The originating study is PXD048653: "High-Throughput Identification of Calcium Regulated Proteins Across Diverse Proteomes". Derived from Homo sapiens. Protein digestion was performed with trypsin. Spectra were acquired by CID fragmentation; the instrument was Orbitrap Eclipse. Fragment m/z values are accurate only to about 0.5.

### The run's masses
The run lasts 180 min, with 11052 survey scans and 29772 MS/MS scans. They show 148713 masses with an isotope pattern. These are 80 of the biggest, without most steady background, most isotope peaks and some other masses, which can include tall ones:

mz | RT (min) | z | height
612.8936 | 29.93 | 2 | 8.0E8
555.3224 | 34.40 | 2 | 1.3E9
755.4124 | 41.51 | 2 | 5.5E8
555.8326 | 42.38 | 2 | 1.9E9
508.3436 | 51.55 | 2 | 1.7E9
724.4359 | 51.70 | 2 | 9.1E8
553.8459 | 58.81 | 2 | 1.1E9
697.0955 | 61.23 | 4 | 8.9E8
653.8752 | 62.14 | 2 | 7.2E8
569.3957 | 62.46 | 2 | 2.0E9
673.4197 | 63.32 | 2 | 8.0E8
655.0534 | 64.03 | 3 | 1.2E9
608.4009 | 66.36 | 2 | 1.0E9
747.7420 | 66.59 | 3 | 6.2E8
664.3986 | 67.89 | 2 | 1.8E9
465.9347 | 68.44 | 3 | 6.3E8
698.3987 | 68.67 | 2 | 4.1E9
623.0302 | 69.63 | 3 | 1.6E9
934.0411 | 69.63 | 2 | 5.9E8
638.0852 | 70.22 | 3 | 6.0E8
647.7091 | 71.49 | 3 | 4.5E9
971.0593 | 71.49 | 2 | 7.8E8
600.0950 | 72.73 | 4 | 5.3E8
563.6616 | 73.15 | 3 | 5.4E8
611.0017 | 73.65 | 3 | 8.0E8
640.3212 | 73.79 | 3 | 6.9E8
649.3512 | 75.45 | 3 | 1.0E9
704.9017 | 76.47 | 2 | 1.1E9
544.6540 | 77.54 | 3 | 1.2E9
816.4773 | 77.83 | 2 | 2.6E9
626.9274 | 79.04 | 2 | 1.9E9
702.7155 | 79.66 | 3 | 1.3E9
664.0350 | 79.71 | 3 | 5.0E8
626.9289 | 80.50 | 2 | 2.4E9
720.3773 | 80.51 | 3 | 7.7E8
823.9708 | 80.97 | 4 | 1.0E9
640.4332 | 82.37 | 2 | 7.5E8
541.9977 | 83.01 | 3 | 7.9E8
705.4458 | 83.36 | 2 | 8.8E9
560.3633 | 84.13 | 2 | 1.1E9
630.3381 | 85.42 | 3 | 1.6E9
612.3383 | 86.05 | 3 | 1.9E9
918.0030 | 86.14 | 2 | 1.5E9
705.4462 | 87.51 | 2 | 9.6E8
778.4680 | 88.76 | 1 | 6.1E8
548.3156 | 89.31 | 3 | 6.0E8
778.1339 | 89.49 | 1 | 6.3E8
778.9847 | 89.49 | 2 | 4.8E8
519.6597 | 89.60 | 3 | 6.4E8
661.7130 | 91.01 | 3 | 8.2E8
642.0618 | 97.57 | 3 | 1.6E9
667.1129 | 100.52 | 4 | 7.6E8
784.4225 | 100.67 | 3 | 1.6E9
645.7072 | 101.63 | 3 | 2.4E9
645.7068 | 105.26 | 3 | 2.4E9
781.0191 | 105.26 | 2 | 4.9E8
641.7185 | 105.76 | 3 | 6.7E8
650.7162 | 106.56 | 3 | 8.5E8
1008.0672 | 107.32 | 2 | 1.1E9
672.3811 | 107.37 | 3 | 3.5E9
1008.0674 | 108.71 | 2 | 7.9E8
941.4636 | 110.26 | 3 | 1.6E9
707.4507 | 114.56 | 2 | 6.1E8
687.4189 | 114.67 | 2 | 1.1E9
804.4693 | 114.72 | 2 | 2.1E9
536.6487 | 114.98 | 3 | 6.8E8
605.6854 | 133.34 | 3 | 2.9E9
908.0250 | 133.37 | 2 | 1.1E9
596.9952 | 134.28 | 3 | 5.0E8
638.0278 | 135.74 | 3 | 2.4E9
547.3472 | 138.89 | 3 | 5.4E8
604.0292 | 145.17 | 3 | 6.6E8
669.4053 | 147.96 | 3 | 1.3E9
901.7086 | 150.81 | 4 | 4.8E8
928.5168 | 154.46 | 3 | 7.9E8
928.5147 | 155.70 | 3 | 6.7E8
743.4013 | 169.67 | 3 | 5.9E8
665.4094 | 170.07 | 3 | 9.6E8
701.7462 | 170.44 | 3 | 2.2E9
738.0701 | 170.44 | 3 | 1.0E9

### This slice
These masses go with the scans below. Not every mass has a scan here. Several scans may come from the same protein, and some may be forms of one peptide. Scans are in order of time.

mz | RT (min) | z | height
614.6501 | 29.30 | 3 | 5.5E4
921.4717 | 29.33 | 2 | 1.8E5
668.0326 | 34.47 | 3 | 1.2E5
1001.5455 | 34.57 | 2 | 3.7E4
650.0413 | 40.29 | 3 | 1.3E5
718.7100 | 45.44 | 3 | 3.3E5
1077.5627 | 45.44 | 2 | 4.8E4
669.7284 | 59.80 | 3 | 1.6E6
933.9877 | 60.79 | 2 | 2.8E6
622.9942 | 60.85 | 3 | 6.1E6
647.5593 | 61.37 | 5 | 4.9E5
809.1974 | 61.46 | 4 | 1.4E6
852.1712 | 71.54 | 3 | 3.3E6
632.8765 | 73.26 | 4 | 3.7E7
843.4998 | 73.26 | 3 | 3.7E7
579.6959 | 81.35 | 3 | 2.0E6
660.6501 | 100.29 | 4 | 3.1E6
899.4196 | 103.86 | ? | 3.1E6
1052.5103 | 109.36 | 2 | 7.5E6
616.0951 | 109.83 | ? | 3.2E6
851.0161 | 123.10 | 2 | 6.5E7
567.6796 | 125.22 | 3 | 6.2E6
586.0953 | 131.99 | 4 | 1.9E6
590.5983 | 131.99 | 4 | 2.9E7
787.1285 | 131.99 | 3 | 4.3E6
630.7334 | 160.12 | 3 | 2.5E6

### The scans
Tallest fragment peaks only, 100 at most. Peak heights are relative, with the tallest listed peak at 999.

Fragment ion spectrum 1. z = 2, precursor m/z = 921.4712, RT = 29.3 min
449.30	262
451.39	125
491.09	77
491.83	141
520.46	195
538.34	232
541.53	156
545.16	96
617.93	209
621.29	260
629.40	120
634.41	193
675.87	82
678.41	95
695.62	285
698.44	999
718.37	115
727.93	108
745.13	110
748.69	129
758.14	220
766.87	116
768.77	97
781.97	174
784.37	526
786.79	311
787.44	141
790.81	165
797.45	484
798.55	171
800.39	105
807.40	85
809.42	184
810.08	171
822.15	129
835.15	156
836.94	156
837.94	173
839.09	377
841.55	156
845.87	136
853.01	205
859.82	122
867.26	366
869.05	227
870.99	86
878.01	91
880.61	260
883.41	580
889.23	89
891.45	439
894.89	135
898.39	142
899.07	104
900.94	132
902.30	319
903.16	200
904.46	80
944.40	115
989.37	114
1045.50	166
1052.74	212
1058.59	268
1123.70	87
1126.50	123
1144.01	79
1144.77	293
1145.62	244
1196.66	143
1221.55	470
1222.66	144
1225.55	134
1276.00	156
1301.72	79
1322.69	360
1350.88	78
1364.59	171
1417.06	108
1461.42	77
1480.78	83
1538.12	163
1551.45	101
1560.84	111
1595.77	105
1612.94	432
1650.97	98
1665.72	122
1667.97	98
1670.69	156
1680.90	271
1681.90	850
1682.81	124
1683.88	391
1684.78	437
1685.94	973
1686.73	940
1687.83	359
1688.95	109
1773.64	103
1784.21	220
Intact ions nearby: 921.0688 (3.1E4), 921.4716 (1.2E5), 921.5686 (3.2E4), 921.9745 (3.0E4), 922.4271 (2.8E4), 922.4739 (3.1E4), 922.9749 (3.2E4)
Putative peptide: (tmtpro)-GSATYC(cam)TVC(cam)SK(tmtpro) [99%]
From: Cytoplasmic 60S subunit biogenesis factor ZNF622 (ZNF622, Q969S3)
Fragment ions:
ion	m/z
y1	451.39
y2	538.34
y3	698.44
y4	797.45
y5	898.39
y6	1058.59
y7	1221.55
y8	1322.69
y10	1480.78
b2	449.30
b4	621.29
b5	784.37
b6	944.40
b7	1045.50
b8-H2O	1126.50
b3 or y2-H2O	520.46
y4 13C	798.55
y7 13C	1222.66

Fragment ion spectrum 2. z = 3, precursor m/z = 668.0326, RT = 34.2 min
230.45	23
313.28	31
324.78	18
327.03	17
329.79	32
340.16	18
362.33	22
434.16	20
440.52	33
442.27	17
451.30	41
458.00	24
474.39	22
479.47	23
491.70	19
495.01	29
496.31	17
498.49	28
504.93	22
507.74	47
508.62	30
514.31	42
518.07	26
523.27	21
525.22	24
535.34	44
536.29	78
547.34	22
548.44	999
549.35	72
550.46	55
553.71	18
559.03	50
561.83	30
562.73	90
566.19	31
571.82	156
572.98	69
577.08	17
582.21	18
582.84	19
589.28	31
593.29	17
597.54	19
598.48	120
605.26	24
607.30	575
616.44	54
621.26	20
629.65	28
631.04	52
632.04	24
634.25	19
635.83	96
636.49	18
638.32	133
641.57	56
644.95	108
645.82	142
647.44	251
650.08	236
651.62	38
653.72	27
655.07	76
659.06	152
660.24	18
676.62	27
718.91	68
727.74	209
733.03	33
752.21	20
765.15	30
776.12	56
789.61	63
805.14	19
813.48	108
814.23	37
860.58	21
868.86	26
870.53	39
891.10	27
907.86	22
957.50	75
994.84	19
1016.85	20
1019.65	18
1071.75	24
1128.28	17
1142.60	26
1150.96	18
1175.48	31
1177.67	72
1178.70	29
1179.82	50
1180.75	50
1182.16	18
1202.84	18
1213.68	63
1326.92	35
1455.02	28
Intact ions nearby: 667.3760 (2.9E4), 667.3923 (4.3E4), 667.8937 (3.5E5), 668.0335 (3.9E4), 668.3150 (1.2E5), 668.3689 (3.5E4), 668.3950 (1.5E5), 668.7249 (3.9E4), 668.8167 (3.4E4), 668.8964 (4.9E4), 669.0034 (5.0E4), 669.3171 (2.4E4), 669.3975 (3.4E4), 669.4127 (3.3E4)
Putative peptide: (tmtpro)-GSSGGYGSGGAALQPK(tmtpro) [99%]
From: WAS/WASL-interacting protein family member 2 (WIPF2, Q8TF74)
Fragment ions:
ion	m/z
y1	451.30
y2	548.44
y3	676.62
y4	789.61
y5	860.58
b1	362.33
b6	813.48
b7	870.53
b8	957.50
b8++	479.47
b11	1142.60
b11++	571.82
b12	1213.68
b12++	607.30
b14++	727.74
b11-H2O++	562.73
b12-H2O++	598.48
y2 13C	549.35

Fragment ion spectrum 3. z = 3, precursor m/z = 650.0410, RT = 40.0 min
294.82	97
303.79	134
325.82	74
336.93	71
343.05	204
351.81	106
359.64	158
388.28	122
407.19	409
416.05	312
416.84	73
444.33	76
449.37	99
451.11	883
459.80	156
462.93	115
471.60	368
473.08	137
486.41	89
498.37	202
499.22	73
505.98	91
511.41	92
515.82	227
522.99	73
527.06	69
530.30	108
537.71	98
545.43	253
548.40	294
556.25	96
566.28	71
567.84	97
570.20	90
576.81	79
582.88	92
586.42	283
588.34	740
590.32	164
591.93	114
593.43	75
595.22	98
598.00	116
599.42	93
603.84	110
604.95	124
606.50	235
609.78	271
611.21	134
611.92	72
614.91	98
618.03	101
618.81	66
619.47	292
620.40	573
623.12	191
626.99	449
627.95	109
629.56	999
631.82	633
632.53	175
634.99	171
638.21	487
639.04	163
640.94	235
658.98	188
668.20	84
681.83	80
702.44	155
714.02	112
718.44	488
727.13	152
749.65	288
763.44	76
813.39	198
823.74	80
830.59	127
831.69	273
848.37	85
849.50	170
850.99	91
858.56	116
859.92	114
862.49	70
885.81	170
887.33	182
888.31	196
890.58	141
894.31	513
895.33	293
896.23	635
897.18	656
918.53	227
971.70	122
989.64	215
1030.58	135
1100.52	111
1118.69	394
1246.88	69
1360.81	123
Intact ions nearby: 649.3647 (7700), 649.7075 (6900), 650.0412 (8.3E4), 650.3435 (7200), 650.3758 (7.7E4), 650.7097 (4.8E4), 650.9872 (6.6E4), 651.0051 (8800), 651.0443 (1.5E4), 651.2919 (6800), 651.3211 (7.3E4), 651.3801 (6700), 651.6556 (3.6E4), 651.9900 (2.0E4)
Putative peptide: (tmtpro)-GSVAVLSAEQNHK(tmtpro) [99%]
From: Genetic suppressor element 1 (GSE1, Q14687)
Fragment ions:
ion	m/z
y2	588.34
y3	702.44
y4	830.59
y6	1030.58
y6++	515.82
y9+++	444.33
b2	449.37
b3	548.40
b4	619.47
b5	718.44
b6	831.69
b7	918.53
b7++	459.80
b8	989.64
b9	1118.69
b10	1246.88
b11	1360.81
b12++	749.65
y4++ or b6++	416.05
y1 or b7-H2O++	451.11

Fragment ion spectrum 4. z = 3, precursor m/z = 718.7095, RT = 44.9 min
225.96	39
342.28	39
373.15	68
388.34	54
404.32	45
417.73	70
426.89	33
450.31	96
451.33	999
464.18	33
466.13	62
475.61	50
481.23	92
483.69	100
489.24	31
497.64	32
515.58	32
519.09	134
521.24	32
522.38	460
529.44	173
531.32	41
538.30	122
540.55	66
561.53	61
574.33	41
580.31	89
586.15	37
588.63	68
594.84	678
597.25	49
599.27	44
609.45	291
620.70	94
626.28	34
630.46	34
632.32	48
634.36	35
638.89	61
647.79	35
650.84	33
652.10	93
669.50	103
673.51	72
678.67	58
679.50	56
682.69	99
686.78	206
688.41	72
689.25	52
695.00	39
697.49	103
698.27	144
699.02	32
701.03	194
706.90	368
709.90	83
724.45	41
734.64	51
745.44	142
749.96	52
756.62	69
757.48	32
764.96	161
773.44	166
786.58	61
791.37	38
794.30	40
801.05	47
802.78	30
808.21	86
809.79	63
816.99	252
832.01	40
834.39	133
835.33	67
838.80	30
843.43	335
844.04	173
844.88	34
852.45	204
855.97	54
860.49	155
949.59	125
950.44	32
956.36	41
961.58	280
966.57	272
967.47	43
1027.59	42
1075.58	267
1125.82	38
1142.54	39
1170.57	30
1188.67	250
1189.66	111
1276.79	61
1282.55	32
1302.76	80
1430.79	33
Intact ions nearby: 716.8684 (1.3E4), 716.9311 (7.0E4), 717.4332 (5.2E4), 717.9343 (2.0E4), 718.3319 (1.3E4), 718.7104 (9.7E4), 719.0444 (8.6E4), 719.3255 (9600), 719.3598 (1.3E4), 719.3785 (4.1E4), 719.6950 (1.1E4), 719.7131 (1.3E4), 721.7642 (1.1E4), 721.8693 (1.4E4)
Putative peptide: (tmtpro)-VDPEDTNLNQDSAK(tmtpro) [99%]
From: DnaJ homolog subfamily C member 21 (DNAJC21, Q5F1R6)
Fragment ions:
ion	m/z
y1	451.33
y2	522.38
y3	609.45
y4	724.45
y6	966.57
y7++	540.55
b1	404.32
b4	745.44
b5	860.49
b6	961.58
b7	1075.58
b7++	538.30
b8	1188.67
b8++	594.84
b9	1302.76
b9++	652.10
b10	1430.79
b11++	773.44
b12++	816.99
y6-NH3	949.59
b7-H2O++	529.44
b10-H2O++	706.90
b12-H2O++	808.21
b13-H2O++	843.43
y5 or b13++	852.45
y6-NH3 13C	950.44
y6 13C	967.47
b8 13C	1189.66

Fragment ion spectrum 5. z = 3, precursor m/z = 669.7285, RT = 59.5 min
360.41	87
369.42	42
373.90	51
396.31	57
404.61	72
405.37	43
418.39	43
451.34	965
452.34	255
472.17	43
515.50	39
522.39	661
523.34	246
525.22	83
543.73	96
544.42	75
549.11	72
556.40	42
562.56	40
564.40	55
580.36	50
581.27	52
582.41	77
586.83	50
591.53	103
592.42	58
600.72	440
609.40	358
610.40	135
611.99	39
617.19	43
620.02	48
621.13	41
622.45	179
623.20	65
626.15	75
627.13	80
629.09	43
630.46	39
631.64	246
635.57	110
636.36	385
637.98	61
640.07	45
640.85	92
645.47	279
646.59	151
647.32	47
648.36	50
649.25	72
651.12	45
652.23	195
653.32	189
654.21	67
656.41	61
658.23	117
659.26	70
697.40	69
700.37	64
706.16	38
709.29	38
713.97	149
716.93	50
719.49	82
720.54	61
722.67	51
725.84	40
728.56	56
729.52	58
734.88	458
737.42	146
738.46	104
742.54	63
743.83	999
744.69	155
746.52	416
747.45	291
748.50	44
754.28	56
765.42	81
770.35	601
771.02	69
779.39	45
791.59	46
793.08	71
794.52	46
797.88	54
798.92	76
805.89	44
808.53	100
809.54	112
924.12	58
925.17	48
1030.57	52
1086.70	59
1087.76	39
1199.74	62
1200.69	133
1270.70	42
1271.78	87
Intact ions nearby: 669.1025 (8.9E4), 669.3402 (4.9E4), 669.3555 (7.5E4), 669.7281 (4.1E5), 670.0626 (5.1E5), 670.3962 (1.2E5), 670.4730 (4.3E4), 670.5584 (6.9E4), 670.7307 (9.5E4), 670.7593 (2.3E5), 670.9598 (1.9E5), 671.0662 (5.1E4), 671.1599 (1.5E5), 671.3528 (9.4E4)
Putative peptide: (tmtpro)-QVITPGEGIAQSAK(tmtpro) [99%]
From: YEATS domain-containing protein 2 (YEATS2, Q9ULM3)
Fragment ions:
ion	m/z
y1	451.34
y2	522.39
y3	609.40
y4	737.42
y5	808.53
y10++	631.64
b3	645.47
b4	746.52
b8	1086.70
b8++	543.73
b9	1199.74
b9++	600.72
b10	1270.70
b10++	636.36
b12++	743.83
y4-H2O	719.49
y10-H2O++	622.45
y1 13C	452.34
y2 13C	523.34
y3 13C	610.40
b3 13C	646.59
b8 13C	1087.76

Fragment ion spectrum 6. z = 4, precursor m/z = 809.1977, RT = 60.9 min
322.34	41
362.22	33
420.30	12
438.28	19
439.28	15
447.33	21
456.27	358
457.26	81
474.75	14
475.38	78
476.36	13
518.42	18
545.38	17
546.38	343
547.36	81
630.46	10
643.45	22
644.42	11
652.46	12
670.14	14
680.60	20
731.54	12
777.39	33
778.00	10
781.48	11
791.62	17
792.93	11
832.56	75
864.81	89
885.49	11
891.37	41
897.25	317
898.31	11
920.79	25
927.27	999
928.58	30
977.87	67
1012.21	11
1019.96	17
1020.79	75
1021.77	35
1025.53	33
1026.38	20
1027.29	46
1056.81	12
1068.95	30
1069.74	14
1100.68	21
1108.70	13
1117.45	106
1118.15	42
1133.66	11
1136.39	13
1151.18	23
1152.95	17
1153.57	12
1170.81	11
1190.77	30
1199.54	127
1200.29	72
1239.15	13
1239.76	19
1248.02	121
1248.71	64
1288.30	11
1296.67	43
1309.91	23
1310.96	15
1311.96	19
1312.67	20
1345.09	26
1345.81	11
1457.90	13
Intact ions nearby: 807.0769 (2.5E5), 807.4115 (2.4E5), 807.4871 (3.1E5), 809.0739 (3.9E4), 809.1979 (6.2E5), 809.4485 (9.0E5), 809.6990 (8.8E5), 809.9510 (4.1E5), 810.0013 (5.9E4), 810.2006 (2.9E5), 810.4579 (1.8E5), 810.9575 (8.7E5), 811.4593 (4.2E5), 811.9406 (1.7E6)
Putative peptide: (tmtpro)-GLAPPPPTSASPSLLSNRPPPPARDPPSR [90%]
From: WAS/WASL-interacting protein family member 2 (WIPF2, Q8TF74)
Fragment ions:
ion	m/z
y4	456.27
y18++	977.87
y23++	1199.54
y24++	1248.02
y25+++	864.81
y26++	1345.09
y26+++	897.25
b1	362.22
b2	475.38
b3	546.38
b4	643.45
b25+++	927.27
a2	447.33
y4 13C	457.26
b2 13C	476.36
b3 13C	547.36
b4 13C	644.42

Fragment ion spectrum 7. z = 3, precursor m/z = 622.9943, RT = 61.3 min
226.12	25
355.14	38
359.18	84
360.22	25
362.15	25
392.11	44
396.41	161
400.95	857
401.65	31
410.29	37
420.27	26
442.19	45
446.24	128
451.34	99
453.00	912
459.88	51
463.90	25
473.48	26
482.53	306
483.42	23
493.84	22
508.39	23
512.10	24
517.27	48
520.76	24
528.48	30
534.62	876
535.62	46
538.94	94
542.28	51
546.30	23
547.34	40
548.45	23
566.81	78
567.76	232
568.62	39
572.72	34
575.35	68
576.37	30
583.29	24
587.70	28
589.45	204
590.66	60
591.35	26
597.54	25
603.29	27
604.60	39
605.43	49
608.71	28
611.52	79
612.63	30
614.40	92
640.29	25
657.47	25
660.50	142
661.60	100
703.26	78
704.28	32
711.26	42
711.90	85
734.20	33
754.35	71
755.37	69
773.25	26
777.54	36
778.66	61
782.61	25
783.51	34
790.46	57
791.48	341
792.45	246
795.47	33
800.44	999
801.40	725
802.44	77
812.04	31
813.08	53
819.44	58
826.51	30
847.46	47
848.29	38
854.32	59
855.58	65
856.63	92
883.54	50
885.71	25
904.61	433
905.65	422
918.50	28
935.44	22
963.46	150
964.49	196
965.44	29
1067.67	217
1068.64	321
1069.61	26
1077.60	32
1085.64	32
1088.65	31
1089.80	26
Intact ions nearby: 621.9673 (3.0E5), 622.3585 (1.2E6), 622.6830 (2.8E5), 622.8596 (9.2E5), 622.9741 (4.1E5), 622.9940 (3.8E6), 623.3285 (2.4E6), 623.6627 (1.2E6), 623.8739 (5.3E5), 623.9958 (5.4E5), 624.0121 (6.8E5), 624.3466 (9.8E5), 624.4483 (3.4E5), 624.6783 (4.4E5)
Putative peptide: (tmtpro)-LQGGMLYPQESPSR [99%]
From: Beta-glucuronidase (GUSB, P08236)
Fragment ions:
ion	m/z
y3	359.18
y4	446.24
y5	575.35
y7	800.44
y7++	400.95
y8	963.46
y8++	482.53
y9++	538.94
b2	546.30
b4	660.50
b5	791.48
b5++	396.41
b6	904.61
b6++	453.00
b7	1067.67
b7++	534.62
y3 13C	360.22
y5 13C	576.37

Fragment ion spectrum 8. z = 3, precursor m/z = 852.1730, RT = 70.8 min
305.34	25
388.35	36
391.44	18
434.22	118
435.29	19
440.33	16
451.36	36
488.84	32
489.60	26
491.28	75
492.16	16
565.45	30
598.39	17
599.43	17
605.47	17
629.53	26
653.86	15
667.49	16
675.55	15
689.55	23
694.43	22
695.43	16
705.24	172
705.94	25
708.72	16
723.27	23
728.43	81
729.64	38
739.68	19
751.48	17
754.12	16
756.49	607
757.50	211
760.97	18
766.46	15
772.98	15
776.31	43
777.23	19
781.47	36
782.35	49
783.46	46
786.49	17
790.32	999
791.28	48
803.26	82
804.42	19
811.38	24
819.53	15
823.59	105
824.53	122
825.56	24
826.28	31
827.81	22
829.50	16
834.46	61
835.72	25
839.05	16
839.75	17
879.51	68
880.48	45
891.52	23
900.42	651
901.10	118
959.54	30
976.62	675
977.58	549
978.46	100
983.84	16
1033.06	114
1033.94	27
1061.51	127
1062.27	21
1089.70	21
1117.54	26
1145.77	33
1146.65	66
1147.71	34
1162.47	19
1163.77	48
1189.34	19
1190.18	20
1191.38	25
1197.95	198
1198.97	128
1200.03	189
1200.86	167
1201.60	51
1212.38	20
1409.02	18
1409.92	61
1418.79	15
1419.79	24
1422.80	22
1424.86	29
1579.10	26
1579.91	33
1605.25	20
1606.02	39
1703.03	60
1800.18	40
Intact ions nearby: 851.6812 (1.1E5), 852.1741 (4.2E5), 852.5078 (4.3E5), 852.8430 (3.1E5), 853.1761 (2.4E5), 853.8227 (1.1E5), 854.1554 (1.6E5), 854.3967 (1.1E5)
Putative peptide: (tmtpro)-EGPPAPPPVK(tmtpro)PPPSPVNIR [99%]
From: WAS/WASL-interacting protein family member 2 (WIPF2, Q8TF74)
Fragment ions:
ion	m/z
y7	782.35
y8	879.51
y9	976.62
y9++	488.84
y10++	705.24
y12++	803.26
y14++	900.42
y17++	1033.06
y18++	1061.51
b1	434.22
b2	491.28
b5	756.49
b9	1146.65
b10	1579.10
b10++	790.32
y9-NH3	959.54
a5	728.43
b1 13C	435.29
b2 13C	492.16
b5 13C	757.50
y8 13C	880.48
b9 13C	1147.71

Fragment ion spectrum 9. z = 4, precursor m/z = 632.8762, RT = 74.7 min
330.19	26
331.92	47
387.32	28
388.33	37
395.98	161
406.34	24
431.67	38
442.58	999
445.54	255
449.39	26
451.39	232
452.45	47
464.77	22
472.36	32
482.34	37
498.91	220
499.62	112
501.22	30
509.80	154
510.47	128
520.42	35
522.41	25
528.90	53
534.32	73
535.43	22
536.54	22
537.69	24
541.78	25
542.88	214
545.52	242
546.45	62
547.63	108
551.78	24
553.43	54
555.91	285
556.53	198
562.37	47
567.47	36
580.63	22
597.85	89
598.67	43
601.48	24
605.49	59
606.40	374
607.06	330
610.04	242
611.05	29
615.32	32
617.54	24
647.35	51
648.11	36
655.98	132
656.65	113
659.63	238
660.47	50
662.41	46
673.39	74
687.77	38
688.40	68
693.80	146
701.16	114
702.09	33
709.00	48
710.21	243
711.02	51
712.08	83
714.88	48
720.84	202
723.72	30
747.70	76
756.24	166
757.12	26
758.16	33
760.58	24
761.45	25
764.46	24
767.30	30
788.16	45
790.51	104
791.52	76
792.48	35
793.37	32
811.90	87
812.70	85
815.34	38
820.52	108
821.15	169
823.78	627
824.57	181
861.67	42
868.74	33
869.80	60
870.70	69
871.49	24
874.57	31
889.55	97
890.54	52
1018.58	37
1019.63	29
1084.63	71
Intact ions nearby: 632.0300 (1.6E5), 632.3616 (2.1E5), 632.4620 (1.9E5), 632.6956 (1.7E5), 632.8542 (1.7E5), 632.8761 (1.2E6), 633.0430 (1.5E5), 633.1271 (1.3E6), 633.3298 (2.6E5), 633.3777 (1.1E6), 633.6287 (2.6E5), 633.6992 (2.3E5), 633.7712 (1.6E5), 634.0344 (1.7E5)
Putative peptide: (tmtpro)-TQQQVEAEVTNIK(tmtpro)K(tmtpro) [99%]
From: COP9 signalosome complex subunit 7b (COPS7B, Q9H9Q2)
Fragment ions:
ion	m/z
y1	451.39
y2++	442.58
y4++	555.91
y5++	606.40
y6++	655.98
y7++	720.84
y8++	756.24
y9++	820.52
y9+++	547.63
b1	406.34
b2	534.32
b3	662.41
b4	790.51
b5	889.55
b6	1018.58
b7++	545.52
b8++	610.04
b9++	659.63
b10++	710.21
b12++	823.78
b10-H2O++	701.16
y1 13C	452.45
b2 13C	535.43
b5 13C	890.54
b6 13C	1019.63

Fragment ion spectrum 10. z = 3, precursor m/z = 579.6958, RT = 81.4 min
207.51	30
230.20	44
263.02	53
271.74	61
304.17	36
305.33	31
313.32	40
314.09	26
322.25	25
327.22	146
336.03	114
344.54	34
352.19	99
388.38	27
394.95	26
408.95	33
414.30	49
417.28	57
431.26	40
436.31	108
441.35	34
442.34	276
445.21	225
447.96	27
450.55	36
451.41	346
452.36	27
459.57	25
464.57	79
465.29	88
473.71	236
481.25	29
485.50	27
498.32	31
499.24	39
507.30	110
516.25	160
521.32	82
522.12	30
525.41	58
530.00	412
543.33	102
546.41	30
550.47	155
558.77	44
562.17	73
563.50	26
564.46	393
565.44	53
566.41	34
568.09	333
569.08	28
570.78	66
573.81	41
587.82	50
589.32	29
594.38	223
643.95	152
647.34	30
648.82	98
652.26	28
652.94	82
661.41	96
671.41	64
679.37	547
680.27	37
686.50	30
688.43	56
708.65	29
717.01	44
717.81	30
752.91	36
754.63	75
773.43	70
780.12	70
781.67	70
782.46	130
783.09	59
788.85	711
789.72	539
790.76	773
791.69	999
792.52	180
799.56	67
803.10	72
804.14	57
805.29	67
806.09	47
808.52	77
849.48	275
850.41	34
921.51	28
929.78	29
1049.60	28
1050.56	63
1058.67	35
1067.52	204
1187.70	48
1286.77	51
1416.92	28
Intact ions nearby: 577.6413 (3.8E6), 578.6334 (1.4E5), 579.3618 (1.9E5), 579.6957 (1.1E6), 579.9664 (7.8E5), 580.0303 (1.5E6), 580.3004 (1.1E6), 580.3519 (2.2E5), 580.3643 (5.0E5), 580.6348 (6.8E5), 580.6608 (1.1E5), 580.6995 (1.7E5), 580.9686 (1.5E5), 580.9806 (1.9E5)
Putative peptide: (tmtpro)-RIELLEEVK(tmtpro) [99%]
From: RNA helicase aquarius (AQR, O60306)
Fragment ions:
ion	m/z
y1	451.41
y2	550.47
y3	679.37
y4	808.52
y5	921.51
b3++	352.19
b4++	408.95
b5	929.78
b5++	465.29
b6	1058.67
b6++	530.00
b7	1187.70
b7++	594.38
b8	1286.77
b8++	643.95
y3-H2O	661.41
b3-NH3	686.50
a2	546.41
b6-H2O++ or b6-NH3++	521.32
y1 13C	452.36
y3 13C	680.27

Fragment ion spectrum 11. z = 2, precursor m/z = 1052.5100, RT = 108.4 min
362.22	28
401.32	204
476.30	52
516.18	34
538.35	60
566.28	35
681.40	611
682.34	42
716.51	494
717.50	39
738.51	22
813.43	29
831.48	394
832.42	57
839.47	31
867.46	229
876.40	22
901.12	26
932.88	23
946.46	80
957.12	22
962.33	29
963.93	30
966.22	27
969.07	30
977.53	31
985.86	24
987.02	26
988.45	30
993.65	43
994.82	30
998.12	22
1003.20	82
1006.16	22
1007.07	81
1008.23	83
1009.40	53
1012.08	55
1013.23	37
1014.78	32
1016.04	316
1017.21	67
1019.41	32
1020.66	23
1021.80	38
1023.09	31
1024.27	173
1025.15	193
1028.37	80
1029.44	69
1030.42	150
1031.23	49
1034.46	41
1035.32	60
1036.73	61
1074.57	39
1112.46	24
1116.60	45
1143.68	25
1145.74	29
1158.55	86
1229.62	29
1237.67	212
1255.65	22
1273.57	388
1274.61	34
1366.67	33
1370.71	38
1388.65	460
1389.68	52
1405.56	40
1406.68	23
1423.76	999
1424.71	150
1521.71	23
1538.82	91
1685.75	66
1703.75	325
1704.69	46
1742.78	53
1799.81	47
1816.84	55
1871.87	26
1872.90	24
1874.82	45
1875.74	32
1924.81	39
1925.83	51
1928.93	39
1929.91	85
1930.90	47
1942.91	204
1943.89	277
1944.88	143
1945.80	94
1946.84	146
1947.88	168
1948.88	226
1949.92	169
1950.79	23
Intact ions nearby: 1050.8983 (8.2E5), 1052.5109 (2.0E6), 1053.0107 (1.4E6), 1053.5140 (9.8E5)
Putative peptide: (tmtpro)-GGFDGEYQDDSLDLLR [99%]
From: DnaJ homolog subfamily C member 21 (DNAJC21, Q5F1R6)
Fragment ions:
ion	m/z
y6	716.51
y7	831.48
y8	946.46
y9	1074.57
y10	1237.67
y11	1366.67
y12	1423.76
y13	1538.82
y15	1742.78
b1	362.22
b3	566.28
b4	681.40
b5	738.51
b6	867.46
b7	1030.42
b8	1158.55
b9	1273.57
b10	1388.65
b13	1703.75
b14	1816.84
b15	1929.91
y7-H2O	813.43
y13-NH3	1521.71
b9-H2O	1255.65
b10-H2O	1370.71
b14-NH3	1799.81
a3	538.35
a6	839.47
y3 or b2-H2O	401.32
b4 13C	682.34
y6 13C	717.50
y7 13C	832.42
b7 13C	1031.23
b9 13C	1274.61
b10 13C	1389.68
y12 13C	1424.71
b13 13C	1704.69
b15 13C	1930.90

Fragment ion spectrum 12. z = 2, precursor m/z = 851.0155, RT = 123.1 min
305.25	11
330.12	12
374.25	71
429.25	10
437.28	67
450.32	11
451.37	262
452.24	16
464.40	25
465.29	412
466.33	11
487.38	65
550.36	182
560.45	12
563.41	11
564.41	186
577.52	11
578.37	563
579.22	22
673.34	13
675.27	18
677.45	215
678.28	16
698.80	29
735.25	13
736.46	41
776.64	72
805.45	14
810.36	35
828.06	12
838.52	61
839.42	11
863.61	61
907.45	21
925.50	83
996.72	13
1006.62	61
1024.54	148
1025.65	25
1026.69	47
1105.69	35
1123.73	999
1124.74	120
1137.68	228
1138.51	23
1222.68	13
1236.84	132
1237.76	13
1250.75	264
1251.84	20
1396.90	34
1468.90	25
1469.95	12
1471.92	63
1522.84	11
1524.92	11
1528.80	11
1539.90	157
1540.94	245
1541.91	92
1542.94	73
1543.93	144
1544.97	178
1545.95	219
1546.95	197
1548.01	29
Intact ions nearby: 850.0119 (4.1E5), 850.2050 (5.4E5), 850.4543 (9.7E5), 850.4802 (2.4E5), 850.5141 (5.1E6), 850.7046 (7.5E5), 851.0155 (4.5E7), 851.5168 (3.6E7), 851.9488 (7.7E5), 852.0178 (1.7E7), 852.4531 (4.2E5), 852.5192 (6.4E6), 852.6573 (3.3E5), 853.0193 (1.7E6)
Putative peptide: (tmtpro)-C(cam)IPYSVLLK(tmtpro) [99%]
From: COP9 signalosome complex subunit 7b (COPS7B, Q9H9Q2)
Fragment ions:
ion	m/z
y1	451.37
y2	564.41
y3	677.45
y4	776.64
y5	863.61
y6	1026.69
y7	1123.73
y8	1236.84
b1	465.29
b2	578.37
b4	838.52
b5	925.50
b6	1024.54
b7	1137.68
b8	1250.75
y7-H2O	1105.69
b5-H2O	907.45
b6-H2O	1006.62
a1	437.28
a2	550.36
y1 13C	452.24
b1 13C	466.33
b2 13C	579.22
y3 13C	678.28
b4 13C	839.42
b6 13C	1025.65
y7 13C	1124.74
b7 13C	1138.51
y8 13C	1237.76
b8 13C	1251.84

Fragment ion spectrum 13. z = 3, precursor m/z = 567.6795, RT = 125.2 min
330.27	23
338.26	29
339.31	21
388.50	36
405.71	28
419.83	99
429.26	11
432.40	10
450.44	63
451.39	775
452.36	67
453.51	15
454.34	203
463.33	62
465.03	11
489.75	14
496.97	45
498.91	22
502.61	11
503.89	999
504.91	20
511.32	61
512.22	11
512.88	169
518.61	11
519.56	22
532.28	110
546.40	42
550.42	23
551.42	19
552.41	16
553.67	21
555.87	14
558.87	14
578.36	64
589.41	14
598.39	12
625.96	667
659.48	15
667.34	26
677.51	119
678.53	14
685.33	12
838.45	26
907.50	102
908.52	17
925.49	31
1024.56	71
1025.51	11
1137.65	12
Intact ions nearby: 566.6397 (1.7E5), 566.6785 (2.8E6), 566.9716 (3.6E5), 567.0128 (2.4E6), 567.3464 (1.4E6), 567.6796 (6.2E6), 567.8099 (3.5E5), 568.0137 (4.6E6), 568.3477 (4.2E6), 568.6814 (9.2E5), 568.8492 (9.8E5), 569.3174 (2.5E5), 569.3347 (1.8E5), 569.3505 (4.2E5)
Same neutral mass as scan 12, at another charge, but 2 min later. Shared peaks include scan 12's b2, b4, b5, b6, b7, y1 and y3.
Putative peptide: (tmtpro)-C(cam)IPYSVLLK(tmtpro) [99%]
From: COP9 signalosome complex subunit 7b (COPS7B, Q9H9Q2)
Fragment ions:
ion	m/z
y1	451.39
y3	677.51
b2	578.36
b4	838.45
b4++	419.83
b5	925.49
b5++	463.33
b6	1024.56
b6++	512.88
b7	1137.65
b8++	625.96
y2-H2O	546.40
b5-H2O	907.50
b5-H2O++	454.34
b6-H2O++	503.89
a2	550.42
y1 13C	452.36
y3 13C	678.53
b5-H2O 13C	908.52
b6 13C	1025.51

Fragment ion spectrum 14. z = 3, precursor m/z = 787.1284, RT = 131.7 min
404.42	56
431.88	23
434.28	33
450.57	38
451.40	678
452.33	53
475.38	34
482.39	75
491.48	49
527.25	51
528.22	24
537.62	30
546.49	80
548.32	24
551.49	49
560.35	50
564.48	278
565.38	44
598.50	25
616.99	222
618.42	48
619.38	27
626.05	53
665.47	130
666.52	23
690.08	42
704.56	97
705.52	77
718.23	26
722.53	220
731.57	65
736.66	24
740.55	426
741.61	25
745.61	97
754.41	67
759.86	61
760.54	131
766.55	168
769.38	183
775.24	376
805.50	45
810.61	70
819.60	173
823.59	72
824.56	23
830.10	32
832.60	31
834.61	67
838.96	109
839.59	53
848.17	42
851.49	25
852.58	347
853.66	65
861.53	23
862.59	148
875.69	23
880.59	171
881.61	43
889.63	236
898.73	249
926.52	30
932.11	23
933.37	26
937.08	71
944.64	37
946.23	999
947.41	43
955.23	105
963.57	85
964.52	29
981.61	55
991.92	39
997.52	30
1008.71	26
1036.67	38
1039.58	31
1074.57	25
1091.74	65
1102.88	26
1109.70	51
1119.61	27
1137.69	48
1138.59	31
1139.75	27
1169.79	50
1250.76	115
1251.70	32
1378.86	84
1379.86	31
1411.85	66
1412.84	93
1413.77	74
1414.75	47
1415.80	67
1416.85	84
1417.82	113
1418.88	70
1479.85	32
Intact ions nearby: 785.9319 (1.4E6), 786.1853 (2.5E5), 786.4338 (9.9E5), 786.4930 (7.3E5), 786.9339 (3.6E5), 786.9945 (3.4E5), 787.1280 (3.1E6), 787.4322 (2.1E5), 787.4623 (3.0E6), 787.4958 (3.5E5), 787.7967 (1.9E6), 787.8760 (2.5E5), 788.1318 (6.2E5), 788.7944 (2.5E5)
Putative peptide: (tmtpro)-VTLSFPSTLQTGTGTLK(tmtpro) [99%]
From: Puromycin-sensitive aminopeptidase (NPEPPS, P55786) (or a close relative)
Fragment ions:
ion	m/z
y1	451.40
y2	564.48
y3	665.47
y4	722.53
y5	823.59
y6	880.59
y7	981.61
y8	1109.70
b1	404.42
b3	618.42
b5	852.58
b7	1036.67
b8	1137.69
b9	1250.76
b10	1378.86
b11	1479.85
b11++	740.55
b12++	769.38
b15++	898.73
b16++	955.23
y4-H2O	704.56
y7-H2O	963.57
y12-H2O++	745.61
b9-H2O++	616.99
b14-H2O++	838.96
b15-H2O++	889.63
b16-H2O++	946.23
y2-H2O or y8-H2O++	546.49
y6-H2O or y14-H2O++	862.59
y1 13C	452.33
y2 13C	565.38
y3 13C	666.52
b5 13C	853.66
y6 13C	881.61
y7-H2O 13C	964.52
b8 13C	1138.59
b9 13C	1251.70
b10 13C	1379.86

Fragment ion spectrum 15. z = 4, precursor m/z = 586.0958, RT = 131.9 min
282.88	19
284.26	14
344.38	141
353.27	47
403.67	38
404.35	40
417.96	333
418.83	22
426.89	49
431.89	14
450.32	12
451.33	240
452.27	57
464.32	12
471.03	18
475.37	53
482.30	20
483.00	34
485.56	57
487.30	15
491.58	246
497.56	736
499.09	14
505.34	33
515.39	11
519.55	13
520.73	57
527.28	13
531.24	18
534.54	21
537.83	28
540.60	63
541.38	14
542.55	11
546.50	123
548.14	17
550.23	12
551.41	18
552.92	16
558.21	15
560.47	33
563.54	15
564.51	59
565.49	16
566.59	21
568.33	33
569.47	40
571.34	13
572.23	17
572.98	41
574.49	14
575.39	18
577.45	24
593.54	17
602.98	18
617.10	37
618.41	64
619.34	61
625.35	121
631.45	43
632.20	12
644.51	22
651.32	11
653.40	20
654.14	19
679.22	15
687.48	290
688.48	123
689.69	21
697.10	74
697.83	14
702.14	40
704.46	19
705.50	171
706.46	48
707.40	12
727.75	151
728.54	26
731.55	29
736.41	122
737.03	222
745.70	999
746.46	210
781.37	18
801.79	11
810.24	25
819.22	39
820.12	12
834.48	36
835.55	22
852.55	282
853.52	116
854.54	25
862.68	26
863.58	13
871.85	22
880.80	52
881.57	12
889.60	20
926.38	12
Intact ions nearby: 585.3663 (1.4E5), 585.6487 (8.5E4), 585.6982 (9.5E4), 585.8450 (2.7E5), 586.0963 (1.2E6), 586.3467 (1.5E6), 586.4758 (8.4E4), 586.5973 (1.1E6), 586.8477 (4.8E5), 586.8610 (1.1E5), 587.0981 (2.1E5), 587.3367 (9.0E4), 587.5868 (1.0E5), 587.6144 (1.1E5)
Putative peptide: not identified

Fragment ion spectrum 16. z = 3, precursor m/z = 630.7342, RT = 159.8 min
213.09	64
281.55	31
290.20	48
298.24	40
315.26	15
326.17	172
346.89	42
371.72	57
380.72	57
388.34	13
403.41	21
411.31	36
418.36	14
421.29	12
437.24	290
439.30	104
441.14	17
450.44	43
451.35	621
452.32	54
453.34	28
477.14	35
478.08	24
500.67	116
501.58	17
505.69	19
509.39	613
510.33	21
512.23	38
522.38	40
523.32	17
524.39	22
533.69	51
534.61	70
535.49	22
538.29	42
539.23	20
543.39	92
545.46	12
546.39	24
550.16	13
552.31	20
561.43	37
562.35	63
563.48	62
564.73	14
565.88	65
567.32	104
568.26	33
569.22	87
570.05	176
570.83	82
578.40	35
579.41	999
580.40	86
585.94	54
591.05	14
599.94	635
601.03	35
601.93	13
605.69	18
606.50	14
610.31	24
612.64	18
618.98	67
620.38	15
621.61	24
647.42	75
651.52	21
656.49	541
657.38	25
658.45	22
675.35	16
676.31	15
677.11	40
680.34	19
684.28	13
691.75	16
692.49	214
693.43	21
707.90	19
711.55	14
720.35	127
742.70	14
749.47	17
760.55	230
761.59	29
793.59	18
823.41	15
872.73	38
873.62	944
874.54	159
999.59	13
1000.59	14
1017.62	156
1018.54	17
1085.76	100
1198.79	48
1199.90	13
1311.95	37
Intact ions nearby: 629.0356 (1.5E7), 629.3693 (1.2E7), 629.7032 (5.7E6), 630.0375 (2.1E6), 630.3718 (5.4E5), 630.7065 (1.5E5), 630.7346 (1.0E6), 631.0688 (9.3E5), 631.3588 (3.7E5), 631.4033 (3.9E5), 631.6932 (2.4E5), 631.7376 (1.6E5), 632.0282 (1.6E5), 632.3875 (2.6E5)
Putative peptide: (tmtpro)-LGATLLPDLIQK(tmtpro) [99%]
From: Puromycin-sensitive aminopeptidase (NPEPPS, P55786)
Fragment ions:
ion	m/z
y1	451.35
y2	579.41
y2++	290.20
y3	692.49
y3++	346.89
y4++	403.41
y6	1017.62
y6++	509.39
y7++	565.88
b3	546.39
b4	647.42
b5	760.55
b6	873.62
b6++	437.24
b8	1085.76
b8++	543.39
b9	1198.79
b9++	599.94
b10	1311.95
b10++	656.49
b11++	720.35
y2-H2O	561.43
y2-NH3	562.35
y6-H2O++ or y6-NH3++	500.67
y1 13C	452.32
y2 13C	580.40
y3 13C	693.43
b5 13C	761.59
b6 13C	874.54
y6 13C	1018.54
b9 13C	1199.90

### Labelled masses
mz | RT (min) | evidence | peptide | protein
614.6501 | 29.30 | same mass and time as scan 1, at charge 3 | (tmtpro)-GSATYC(cam)TVC(cam)SK(tmtpro) | ZNF622
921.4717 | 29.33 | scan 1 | (tmtpro)-GSATYC(cam)TVC(cam)SK(tmtpro) | ZNF622
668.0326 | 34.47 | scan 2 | (tmtpro)-GSSGGYGSGGAALQPK(tmtpro) | WIPF2
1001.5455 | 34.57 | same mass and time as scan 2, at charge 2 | (tmtpro)-GSSGGYGSGGAALQPK(tmtpro) | WIPF2
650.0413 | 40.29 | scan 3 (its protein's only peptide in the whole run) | (tmtpro)-GSVAVLSAEQNHK(tmtpro) | GSE1 (rests on one peptide)
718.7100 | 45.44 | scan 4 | (tmtpro)-VDPEDTNLNQDSAK(tmtpro) | DNAJC21
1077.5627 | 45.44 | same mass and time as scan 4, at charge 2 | (tmtpro)-VDPEDTNLNQDSAK(tmtpro) | DNAJC21
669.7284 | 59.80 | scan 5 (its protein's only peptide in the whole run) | (tmtpro)-QVITPGEGIAQSAK(tmtpro) | YEATS2 (rests on one peptide)
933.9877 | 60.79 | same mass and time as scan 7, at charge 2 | (tmtpro)-LQGGMLYPQESPSR | GUSB
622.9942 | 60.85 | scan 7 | (tmtpro)-LQGGMLYPQESPSR | GUSB
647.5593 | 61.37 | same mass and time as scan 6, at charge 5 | (tmtpro)-GLAPPPPTSASPSLLSNRPPPPARDPPSR | WIPF2
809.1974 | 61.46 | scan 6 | (tmtpro)-GLAPPPPTSASPSLLSNRPPPPARDPPSR | WIPF2
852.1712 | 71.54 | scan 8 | (tmtpro)-EGPPAPPPVK(tmtpro)PPPSPVNIR | WIPF2
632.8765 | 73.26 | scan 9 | (tmtpro)-TQQQVEAEVTNIK(tmtpro)K(tmtpro) | COPS7B
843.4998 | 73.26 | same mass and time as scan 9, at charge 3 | (tmtpro)-TQQQVEAEVTNIK(tmtpro)K(tmtpro) | COPS7B
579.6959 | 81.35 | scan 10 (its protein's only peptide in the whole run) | (tmtpro)-RIELLEEVK(tmtpro) | AQR (rests on one peptide)
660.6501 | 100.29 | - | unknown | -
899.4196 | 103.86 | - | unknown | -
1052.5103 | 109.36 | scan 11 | (tmtpro)-GGFDGEYQDDSLDLLR | DNAJC21
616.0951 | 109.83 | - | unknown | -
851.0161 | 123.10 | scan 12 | (tmtpro)-C(cam)IPYSVLLK(tmtpro) | COPS7B
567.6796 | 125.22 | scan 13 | (tmtpro)-C(cam)IPYSVLLK(tmtpro) | COPS7B
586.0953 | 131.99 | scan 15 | unknown | -
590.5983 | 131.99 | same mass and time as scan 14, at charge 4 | (tmtpro)-VTLSFPSTLQTGTGTLK(tmtpro) | NPEPPS (or a close relative)
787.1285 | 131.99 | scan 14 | (tmtpro)-VTLSFPSTLQTGTGTLK(tmtpro) | NPEPPS (or a close relative)
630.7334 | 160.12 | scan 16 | (tmtpro)-LGATLLPDLIQK(tmtpro) | NPEPPS

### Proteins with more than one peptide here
- Scans 2, 6 and 8: 3 peptides of WAS/WASL-interacting protein family member 2 (WIPF2, Q8TF74). These scans cover residues 69-84, 222-240 and 293-321 of its 440 residues.
- Scans 4 and 11: 2 peptides of DnaJ homolog subfamily C member 21 (DNAJC21, Q5F1R6). These scans cover residues 75-90 and 412-425 of its 531 residues.
- Scans 9, 12 and 13: 2 peptides of COP9 signalosome complex subunit 7b (COPS7B, Q9H9Q2). These scans cover residues 110-118 and 205-218 of its 264 residues.
- Scans 14 and 16: 2 peptides of Puromycin-sensitive aminopeptidase (NPEPPS, P55786). These scans cover residues 129-145 and 783-794 of its 919 residues. 1 of the peptides could also come from a close relative.